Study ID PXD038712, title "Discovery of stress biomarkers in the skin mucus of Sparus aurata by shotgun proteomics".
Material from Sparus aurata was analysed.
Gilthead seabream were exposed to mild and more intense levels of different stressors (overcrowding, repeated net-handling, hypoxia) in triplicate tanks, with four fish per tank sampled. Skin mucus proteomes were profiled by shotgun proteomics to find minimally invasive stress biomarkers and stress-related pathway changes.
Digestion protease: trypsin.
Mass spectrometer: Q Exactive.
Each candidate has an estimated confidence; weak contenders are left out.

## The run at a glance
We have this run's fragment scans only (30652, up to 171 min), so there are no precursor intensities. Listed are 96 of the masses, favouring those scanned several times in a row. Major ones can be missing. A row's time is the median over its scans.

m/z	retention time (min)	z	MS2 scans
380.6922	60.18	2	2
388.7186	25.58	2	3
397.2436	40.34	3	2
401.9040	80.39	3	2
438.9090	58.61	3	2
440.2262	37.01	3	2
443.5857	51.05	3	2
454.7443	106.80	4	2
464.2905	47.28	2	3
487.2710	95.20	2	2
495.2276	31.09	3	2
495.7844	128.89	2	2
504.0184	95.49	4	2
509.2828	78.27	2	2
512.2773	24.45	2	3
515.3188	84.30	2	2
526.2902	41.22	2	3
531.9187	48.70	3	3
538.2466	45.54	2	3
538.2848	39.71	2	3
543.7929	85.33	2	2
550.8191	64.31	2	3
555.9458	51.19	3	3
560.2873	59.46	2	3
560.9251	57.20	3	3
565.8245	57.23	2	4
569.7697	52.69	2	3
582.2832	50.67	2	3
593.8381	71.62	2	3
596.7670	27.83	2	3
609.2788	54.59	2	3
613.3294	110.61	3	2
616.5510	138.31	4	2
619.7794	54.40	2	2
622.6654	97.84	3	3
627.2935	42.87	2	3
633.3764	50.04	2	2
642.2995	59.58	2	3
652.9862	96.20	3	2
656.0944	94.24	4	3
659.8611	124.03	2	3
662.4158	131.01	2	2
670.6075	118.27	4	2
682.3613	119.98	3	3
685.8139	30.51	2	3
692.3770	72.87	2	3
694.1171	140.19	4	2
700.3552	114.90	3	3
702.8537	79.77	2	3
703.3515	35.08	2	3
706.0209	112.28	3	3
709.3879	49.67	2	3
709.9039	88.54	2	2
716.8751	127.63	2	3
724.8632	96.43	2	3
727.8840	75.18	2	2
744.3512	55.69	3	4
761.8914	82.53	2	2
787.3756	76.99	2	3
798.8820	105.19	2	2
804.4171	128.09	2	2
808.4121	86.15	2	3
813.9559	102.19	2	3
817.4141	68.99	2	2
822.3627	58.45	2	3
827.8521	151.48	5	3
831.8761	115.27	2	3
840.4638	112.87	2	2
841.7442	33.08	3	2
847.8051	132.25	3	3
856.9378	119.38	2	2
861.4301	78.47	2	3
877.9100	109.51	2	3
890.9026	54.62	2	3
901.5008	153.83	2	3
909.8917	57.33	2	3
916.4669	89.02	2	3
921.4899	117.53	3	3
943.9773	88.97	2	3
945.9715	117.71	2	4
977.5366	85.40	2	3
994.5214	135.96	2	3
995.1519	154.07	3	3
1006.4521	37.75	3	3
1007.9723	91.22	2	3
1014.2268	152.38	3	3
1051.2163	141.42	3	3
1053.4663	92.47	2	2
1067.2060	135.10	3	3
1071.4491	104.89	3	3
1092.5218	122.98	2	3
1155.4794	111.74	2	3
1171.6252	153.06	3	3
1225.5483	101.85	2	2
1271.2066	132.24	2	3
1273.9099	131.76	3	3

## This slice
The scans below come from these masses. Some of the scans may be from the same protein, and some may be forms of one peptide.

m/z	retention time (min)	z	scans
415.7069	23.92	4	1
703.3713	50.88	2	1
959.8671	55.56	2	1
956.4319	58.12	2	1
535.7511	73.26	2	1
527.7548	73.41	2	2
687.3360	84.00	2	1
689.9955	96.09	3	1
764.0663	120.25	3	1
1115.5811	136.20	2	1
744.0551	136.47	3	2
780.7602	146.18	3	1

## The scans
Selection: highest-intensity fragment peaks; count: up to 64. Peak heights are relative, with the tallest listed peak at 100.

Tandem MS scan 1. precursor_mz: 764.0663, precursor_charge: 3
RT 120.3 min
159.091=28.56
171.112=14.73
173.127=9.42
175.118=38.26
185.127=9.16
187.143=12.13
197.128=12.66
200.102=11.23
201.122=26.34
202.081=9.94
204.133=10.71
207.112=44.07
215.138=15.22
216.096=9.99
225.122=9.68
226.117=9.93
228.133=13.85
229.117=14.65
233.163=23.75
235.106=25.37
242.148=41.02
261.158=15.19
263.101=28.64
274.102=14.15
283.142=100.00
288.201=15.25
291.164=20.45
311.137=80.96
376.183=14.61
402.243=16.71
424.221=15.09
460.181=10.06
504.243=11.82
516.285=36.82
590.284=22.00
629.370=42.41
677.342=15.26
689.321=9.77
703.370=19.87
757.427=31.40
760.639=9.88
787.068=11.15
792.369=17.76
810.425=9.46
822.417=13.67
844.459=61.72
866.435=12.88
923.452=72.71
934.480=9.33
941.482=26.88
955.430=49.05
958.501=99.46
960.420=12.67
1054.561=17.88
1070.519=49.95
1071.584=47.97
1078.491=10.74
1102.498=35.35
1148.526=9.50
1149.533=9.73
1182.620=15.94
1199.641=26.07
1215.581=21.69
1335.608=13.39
Assignments: 175.118 = y1; 288.201 = y2; 402.243 = y3; 516.285 = y4; 629.370 = y5; 757.427 = y6; 844.459 = y7; 958.501 = y8; 1071.584 = y9; 1199.641 = y10; 263.101 = b2; 376.183 = b3; 504.243 = b4; 689.321 = b6; 941.482 = y8-NH3; 1054.561 = y9-NH3; 1182.620 = y10-NH3; 235.106 = a2
Ranked matches:
1. FDIQANSTTLQLNSQLNNIR [very strong]
Protein: Multivesicular body subunit 12A (mvb12a, A0A671WEV6)

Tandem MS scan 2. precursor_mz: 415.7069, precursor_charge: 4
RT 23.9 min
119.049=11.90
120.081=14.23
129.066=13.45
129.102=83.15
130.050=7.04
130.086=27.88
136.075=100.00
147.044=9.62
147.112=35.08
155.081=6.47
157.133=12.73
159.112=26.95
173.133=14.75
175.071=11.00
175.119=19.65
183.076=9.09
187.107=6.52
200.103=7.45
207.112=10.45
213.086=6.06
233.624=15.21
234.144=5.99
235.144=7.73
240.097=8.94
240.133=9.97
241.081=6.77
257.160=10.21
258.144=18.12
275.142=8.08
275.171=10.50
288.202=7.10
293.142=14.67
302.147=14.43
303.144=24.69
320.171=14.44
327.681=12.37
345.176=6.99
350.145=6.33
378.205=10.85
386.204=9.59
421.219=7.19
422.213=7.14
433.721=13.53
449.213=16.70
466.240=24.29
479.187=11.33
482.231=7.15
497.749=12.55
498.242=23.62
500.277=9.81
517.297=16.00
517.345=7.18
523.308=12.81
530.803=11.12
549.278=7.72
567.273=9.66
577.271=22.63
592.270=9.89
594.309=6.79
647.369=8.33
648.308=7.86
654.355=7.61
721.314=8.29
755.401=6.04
Assignments: 147.112 = y1; 275.171 = y2; 517.297 = y4; 654.355 = y5; 327.681 = y5 2+; 755.401 = y6; 378.205 = y6 2+; 320.171 = b2; 449.213 = b3; 577.271 = b4; 648.308 = b5; 129.102 = y1-H2O; 130.086 = y1-NH3; 257.160 = y2-H2O; 258.144 = y2-NH3; 386.204 = y3-H2O; 433.721 = y7-H2O 2+; 497.749 = y8-H2O 2+; 498.242 = y8-NH3 2+; 303.144 = b2-NH3; 421.219 = a3; 549.278 = a4; 200.103 = int. QA; 136.075 = immonium Y
Ranked matches:
1. YREQAQETHLEQK [very strong]
Protein: Eukaryotic translation initiation factor 3 subunit B (EIF3B, A0A671UYD8)

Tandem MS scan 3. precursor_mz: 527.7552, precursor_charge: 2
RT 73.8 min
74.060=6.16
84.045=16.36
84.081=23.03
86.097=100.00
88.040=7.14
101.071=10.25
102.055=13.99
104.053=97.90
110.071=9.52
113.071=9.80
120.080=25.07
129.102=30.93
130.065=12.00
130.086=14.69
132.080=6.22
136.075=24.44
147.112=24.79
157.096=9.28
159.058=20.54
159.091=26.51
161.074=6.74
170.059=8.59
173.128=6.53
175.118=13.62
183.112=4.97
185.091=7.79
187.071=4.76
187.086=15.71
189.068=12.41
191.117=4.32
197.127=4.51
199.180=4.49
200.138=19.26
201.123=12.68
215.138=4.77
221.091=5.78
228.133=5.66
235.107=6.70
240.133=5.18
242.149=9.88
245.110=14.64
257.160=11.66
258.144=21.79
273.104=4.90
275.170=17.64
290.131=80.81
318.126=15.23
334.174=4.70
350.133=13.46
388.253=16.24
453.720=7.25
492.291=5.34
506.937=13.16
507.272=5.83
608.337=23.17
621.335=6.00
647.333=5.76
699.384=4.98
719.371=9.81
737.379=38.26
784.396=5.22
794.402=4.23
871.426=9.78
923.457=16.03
Assignments: 147.112 = y1; 275.170 = y2; 388.253 = y3; 608.337 = y5; 737.379 = y6; 923.457 = y7; 318.126 = b2; 129.102 = y1-H2O; 130.086 = y1-NH3; 257.160 = y2-H2O; 258.144 = y2-NH3; 719.371 = y6-H2O; 453.720 = y7-NH3 2+; 290.131 = a2; 187.071 = int. EG; 221.091 = int. GY; 242.149 = int. LQ; 334.174 = int. GYL; 350.133 = int. EGY; 84.045 = immonium E-H2O; 84.081 = immonium K-NH3; 86.097 = immonium L/I; 101.071 = immonium Q; 102.055 = immonium E; 104.053 = immonium M; 136.075 = immonium Y; 159.091 = immonium W
Ranked matches:
1. MWEGYLQK [very strong]
Protein: a variant or close relative of Glutathione S-transferase rho (LOC115579343, A0A671U158)

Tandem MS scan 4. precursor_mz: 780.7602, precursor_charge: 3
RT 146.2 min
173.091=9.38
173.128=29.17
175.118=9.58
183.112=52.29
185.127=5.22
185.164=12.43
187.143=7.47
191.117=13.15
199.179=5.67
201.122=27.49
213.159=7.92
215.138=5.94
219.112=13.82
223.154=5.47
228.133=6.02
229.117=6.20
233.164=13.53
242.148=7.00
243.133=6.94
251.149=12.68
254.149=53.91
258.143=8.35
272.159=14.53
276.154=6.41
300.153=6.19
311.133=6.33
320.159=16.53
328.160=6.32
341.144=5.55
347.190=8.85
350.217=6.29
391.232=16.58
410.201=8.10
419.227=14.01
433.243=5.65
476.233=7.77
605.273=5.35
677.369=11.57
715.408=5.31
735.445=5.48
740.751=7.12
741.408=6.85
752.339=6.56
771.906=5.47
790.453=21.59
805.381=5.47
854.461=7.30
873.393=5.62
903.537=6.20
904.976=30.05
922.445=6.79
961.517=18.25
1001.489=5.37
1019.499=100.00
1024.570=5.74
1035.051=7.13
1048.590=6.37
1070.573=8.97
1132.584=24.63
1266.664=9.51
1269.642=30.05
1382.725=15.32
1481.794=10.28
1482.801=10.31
Assignments: 276.154 = y2; 347.190 = y3; 476.233 = y4; 605.273 = y5; 752.339 = y6; 922.445 = y8; 1019.499 = y9; 1132.584 = y10; 1269.642 = y11; 1382.725 = y12; 1481.794 = y13; 904.976 = y17 2+; 961.517 = y18 2+; 1035.051 = y19 2+; 1070.573 = y20 2+; 201.122 = b2; 272.159 = b3; 419.227 = b4; 258.143 = y2-H2O; 1001.489 = y9-H2O; 183.112 = b2-H2O; 254.149 = b3-H2O; 173.128 = a2; 391.232 = a4; 173.091 = int. TA; 185.164 = int. VI-CO; 191.117 = int. AF-CO; 213.159 = int. VI; 219.112 = int. AF; 223.154 = int. IH-CO; 251.149 = int. IH; 320.159 = int. TAF; 328.160 = int. GNGV; 350.217 = int. VIH; 433.243 = int. TAFI; 1482.801 = y13 iso1
Ranked matches:
1. VTAFIGNGVVIHLPGLFEEAEK [very strong]
Protein: Adenylosuccinate synthetase isozyme 2 (ADSS2, A0A671YIF1)

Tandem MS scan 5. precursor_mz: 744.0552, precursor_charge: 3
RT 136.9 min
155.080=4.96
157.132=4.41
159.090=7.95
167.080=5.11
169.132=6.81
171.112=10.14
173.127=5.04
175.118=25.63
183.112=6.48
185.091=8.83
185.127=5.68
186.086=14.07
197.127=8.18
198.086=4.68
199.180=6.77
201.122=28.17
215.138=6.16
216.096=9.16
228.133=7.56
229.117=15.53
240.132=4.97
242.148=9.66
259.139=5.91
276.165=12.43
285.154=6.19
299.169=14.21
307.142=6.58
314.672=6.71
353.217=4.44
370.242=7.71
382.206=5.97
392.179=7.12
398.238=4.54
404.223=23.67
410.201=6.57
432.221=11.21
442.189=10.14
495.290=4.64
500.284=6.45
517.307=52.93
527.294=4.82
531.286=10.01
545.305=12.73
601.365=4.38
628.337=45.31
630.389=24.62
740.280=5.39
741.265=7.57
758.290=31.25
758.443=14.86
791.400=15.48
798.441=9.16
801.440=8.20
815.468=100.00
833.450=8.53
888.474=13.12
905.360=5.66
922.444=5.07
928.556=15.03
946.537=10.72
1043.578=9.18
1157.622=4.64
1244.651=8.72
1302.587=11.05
Assignments: 175.118 = y1; 276.165 = y2; 404.223 = y3; 517.307 = y4; 630.389 = y5; 758.443 = y6; 815.468 = y7; 928.556 = y8; 1043.578 = y9; 1157.622 = y10; 1244.651 = y11; 398.238 = b5; 545.305 = b6; 1302.587 = b13; 259.139 = y2-NH3; 500.284 = y4-NH3; 798.441 = y7-NH3; 527.294 = b6-H2O; 370.242 = a5; 167.080 = int. PS-H2O; 171.112 = int. GI; 185.091 = int. PS; 186.086 = int. GQ; 198.086 = int. QS-H2O; 201.122 = int. DI-CO; 216.096 = int. QS; 228.133 = int. GIG; 229.117 = int. DI; 242.148 = int. QL; 299.169 = int. IGQ; 442.189 = int. PSEQ
Ranked matches:
1. VGIGAFPSEQSNDIGQLLQTR [very strong]
Protein: Adenylosuccinate synthetase isozyme 2 (ADSS2, A0A671YIF1)

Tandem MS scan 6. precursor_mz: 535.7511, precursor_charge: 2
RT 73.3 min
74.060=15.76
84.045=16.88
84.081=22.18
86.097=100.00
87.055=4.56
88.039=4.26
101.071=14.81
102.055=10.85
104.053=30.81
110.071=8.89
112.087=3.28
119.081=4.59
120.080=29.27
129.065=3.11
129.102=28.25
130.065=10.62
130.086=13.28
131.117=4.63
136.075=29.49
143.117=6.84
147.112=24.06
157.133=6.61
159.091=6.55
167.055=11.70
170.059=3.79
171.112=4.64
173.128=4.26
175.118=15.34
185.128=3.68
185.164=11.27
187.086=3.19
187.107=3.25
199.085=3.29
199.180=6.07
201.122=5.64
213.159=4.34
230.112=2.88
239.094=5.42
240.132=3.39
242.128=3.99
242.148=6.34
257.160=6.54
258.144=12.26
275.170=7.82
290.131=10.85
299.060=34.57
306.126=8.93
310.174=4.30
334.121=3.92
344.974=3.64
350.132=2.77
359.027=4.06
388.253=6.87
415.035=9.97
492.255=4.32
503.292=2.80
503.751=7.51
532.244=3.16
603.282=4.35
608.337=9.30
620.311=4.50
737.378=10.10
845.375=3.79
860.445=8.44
Against scan 3, this peptide measures about 15.99 Da heavier. Shared peaks include that scan's y1, y2, y3, y5 and y6. Moved by the same mass: scan 3's b2 to 334.121.
Assignments: 147.112 = y1; 275.170 = y2; 388.253 = y3; 608.337 = y5; 737.378 = y6; 334.121 = b2; 129.102 = y1-H2O; 130.086 = y1-NH3; 257.160 = y2-H2O; 258.144 = y2-NH3; 306.126 = a2; 503.751 = parent-CH4SO 2+; 350.132 = int. EGY; 84.045 = immonium E-H2O; 84.081 = immonium K-NH3; 86.097 = immonium L/I; 101.071 = immonium Q; 102.055 = immonium E; 104.053 = immonium M; 136.075 = immonium Y; 159.091 = immonium W
Ranked matches:
1. M(ox)WEGYLQK [very strong]
Protein: a variant or close relative of Glutathione S-transferase rho (LOC115579343, A0A671U158)

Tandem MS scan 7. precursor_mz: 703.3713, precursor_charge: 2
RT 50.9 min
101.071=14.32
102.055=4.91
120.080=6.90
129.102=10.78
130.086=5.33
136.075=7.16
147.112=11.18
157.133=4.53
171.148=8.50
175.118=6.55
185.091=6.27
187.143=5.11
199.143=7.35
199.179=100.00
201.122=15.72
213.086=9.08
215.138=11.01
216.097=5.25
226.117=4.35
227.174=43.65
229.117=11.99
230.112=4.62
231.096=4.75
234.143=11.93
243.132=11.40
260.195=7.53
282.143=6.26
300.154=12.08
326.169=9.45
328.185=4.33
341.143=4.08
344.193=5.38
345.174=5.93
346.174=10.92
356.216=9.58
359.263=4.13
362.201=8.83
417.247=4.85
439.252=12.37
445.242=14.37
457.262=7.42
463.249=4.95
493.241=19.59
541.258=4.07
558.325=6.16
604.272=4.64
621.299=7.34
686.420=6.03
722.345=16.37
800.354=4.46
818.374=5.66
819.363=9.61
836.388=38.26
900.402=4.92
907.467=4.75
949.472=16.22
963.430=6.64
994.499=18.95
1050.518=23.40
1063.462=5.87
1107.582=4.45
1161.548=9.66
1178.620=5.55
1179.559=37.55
Assignments: 147.112 = y1; 234.143 = y2; 362.201 = y3; 493.241 = y4; 621.299 = y5; 722.345 = y6; 836.388 = y7; 949.472 = y8; 1050.518 = y9; 1179.559 = y10; 227.174 = b2; 356.216 = b3; 457.262 = b4; 129.102 = y1-H2O; 130.086 = y1-NH3; 344.193 = y3-H2O; 345.174 = y3-NH3; 604.272 = y5-NH3; 818.374 = y7-H2O; 819.363 = y7-NH3; 1161.548 = y10-H2O; 439.252 = b4-H2O; 199.179 = a2; 187.143 = int. TI-CO; 213.086 = int. ET-H2O; 215.138 = int. TI; 216.097 = int. NT; 230.112 = int. TQ; 231.096 = int. ET; 243.132 = int. IE; 101.071 = immonium Q; 102.055 = immonium E
Ranked matches:
1. IIETINTQMQSK [very strong]
Protein: Prefoldin subunit 2 (PFDN2, A0A671VI89)
Probably co-isolated: EVAISTETIQTSK [z=2] - 229.117 = b2; 300.154 = b3; 463.249 = y4; 907.467 = y8; 994.499 = y9; 1107.582 = y10; 1178.620 = y11

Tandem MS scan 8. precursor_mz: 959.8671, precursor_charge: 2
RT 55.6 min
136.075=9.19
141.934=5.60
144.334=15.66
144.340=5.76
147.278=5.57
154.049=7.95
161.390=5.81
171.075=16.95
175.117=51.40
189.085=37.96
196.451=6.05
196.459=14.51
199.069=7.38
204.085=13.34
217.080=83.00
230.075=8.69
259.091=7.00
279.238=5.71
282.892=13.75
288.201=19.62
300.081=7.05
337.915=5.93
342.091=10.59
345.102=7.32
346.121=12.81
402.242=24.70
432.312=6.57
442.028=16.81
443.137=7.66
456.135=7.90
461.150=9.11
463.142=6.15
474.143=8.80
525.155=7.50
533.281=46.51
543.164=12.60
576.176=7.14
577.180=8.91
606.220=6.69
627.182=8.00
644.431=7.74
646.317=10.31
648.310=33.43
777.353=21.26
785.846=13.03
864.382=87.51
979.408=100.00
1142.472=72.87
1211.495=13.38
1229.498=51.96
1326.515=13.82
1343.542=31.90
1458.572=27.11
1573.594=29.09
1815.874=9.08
Assignments: 175.117 = y1; 288.201 = y2; 402.242 = y3; 533.281 = y4; 648.310 = y5; 777.353 = y6; 864.382 = y7; 979.408 = y8; 1142.472 = y9; 1229.498 = y10; 1343.542 = y11; 1458.572 = y12; 1573.594 = y13; 217.080 = b2; 346.121 = b3; 461.150 = b4; 576.176 = b5; 1211.495 = y10-H2O; 1326.515 = y11-NH3; 199.069 = b2-H2O; 443.137 = b4-H2O; 189.085 = a2; 230.075 = int. DN; 259.091 = int. EE; 345.102 = int. DDN; 474.143 = int. EDDN; 136.075 = immonium Y
Ranked matches:
1. SEEDDNSYDSEDMNIR [very strong]
Protein: Complement C3-like (LOC115576905, A0A671YCL8)

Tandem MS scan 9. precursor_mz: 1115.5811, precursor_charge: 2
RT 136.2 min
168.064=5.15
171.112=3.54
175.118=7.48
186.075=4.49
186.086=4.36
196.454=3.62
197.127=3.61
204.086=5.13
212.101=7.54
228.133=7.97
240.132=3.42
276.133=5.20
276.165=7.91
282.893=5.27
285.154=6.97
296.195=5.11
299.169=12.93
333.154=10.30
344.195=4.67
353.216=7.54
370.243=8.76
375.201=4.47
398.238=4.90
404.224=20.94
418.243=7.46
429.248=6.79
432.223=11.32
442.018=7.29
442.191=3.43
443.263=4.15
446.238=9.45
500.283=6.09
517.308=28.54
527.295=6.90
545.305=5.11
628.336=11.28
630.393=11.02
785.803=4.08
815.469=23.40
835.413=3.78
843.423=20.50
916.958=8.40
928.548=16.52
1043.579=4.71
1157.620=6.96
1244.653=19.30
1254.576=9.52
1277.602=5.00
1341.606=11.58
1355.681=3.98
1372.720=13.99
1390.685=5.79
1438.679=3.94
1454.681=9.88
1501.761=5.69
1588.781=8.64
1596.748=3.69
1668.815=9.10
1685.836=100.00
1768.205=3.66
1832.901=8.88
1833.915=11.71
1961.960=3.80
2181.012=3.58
The same neutral mass as scan 5, at another charge. Recurring here: scan 5's y3, y4, y5, y7, y8, y9, y10 and y11.
Assignments: 175.118 = y1; 276.165 = y2; 404.224 = y3; 517.308 = y4; 630.393 = y5; 815.469 = y7; 928.548 = y8; 1043.579 = y9; 1157.620 = y10; 1244.653 = y11; 1372.720 = y12; 1501.761 = y13; 1588.781 = y14; 1685.836 = y15; 843.423 = y15 2+; 1832.901 = y16; 916.958 = y16 2+; 398.238 = b5; 545.305 = b6; 500.283 = y4-NH3; 1355.681 = y12-NH3; 1668.815 = y15-NH3; 527.295 = b6-H2O; 1454.681 = b15-H2O; 370.243 = a5; 171.112 = int. GI; 186.086 = int. GQ; 228.133 = int. GIG; 276.133 = int. GAF; 299.169 = int. IGQ; 442.191 = int. PSEQ; 1833.915 = y16 iso1
Ranked matches:
1. VGIGAFPSEQSNDIGQLLQTR [very strong]
Protein: Adenylosuccinate synthetase isozyme 2 (ADSS2, A0A671YIF1)

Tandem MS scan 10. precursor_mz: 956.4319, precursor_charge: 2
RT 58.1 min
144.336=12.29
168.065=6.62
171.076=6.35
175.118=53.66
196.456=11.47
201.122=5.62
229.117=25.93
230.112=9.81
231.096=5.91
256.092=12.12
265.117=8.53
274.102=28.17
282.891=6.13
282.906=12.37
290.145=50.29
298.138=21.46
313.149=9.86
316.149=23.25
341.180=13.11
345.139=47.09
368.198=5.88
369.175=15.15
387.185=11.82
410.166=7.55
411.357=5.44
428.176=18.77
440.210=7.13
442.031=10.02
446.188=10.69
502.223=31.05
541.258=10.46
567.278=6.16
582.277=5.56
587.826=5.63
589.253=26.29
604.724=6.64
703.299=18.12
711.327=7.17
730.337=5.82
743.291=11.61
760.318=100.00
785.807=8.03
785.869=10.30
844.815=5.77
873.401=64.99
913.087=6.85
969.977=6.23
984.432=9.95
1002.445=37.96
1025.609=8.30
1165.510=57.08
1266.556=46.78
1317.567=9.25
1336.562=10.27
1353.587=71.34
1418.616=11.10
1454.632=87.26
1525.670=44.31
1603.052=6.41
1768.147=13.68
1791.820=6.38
Assignments: 175.118 = y1; 290.145 = y2; 502.223 = y4; 589.253 = y5; 703.299 = y6; 760.318 = y7; 873.401 = y8; 1002.445 = y9; 1165.510 = y10; 1266.556 = y11; 1353.587 = y12; 1454.632 = y13; 1525.670 = y14; 229.117 = b2; 316.149 = b3; 387.185 = b4; 743.291 = y7-NH3; 984.432 = y9-H2O; 1336.562 = y12-NH3; 298.138 = b3-H2O; 369.175 = b4-H2O; 440.210 = b5-H2O; 541.258 = b6-H2O; 201.122 = a2; 230.112 = int. SAA; 256.092 = int. DSA-H2O; 265.117 = int. TY; 274.102 = int. DSA; 345.139 = int. DSAA
Ranked matches:
1. IDSAATSTYEIGNSPDDR [very strong]
Protein: Low molecular weight phosphotyrosine protein phosphatase (ACP1, A0A671XJT3)

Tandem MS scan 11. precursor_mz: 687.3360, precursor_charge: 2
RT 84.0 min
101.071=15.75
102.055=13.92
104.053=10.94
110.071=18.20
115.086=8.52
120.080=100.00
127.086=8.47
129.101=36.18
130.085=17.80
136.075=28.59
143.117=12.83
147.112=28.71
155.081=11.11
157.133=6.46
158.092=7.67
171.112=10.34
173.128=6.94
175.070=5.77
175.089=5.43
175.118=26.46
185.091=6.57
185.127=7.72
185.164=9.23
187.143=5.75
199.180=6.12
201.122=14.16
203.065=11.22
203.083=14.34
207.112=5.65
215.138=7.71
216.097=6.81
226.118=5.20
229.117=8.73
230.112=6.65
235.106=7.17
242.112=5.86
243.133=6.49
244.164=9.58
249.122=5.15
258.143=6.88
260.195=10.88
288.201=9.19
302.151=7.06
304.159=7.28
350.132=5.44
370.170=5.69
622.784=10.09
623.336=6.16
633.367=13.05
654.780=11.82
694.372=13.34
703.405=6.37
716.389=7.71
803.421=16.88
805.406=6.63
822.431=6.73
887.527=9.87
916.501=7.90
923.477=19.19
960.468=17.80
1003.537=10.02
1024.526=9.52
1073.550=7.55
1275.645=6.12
Assignments: 147.112 = y1; 260.195 = y2; 623.336 = y5; 694.372 = y6; 822.431 = y7; 923.477 = y8; 1024.526 = y9; 203.065 = b2; 350.132 = b3; 129.101 = y1-H2O; 130.085 = y1-NH3; 805.406 = y7-NH3; 175.070 = a2; 101.071 = immonium Q; 102.055 = immonium E; 120.080 = immonium F
Ranked matches:
1. SDFTTQASFEIK [very strong]
Protein: Pyruvate dehydrogenase E1 component subunit alpha (pdha1a, A0A671TQF2)

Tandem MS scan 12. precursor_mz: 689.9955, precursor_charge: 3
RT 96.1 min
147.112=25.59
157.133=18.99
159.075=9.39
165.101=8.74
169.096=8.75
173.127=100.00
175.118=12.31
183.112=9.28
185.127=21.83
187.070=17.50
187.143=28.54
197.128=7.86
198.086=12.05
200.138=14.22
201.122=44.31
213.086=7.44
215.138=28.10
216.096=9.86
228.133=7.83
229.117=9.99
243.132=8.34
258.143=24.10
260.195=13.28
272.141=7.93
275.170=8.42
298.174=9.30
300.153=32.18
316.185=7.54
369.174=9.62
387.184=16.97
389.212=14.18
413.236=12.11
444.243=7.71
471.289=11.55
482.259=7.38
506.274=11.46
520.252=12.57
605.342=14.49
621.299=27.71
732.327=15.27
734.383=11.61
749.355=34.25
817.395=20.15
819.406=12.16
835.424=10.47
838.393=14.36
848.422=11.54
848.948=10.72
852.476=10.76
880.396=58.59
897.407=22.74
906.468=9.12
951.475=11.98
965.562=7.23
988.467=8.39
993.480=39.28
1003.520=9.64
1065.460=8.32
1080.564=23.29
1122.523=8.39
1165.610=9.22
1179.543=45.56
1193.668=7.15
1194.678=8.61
Assignments: 175.118 = y1; 506.274 = y4; 605.342 = y5; 734.383 = y6; 835.424 = y7; 906.468 = y8; 1003.520 = y9; 1065.460 = b9; 732.327 = b13 2+
Ranked matches:
1. C(pyrocam)DIHKLDEAPATEVVMTR [very weak]
Protein: Pyruvate dehydrogenase E1 component subunit alpha (pdha1a, A0A671TQF2), if the peptide is right

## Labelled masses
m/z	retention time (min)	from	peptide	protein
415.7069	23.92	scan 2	YREQAQETHLEQK	EIF3B
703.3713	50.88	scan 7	IIETINTQMQSK	PFDN2
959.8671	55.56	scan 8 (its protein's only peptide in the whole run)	SEEDDNSYDSEDMNIR	Complement C3-like (A0A671YCL8) (rests on one peptide)
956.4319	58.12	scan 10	IDSAATSTYEIGNSPDDR	ACP1
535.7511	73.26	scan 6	M(ox)WEGYLQK	a variant or close relative of Glutathione S-transferase rho (A0A671U158)
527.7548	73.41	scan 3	MWEGYLQK	a variant or close relative of Glutathione S-transferase rho (A0A671U158)
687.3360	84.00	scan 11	SDFTTQASFEIK	pdha1a
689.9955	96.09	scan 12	C(pyrocam)DIHKLDEAPATEVVMTR (only a guess)	pdha1a, if the peptide is right
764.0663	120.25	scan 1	FDIQANSTTLQLNSQLNNIR	mvb12a
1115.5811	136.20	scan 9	VGIGAFPSEQSNDIGQLLQTR	ADSS2
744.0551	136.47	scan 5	VGIGAFPSEQSNDIGQLLQTR	ADSS2
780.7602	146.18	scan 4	VTAFIGNGVVIHLPGLFEEAEK	ADSS2

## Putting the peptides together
- Scans 4, 5 and 9: 2 peptides of Adenylosuccinate synthetase isozyme 2 (ADSS2, A0A671YIF1). These scans cover residues 138-159 and 351-371 of its 503 residues.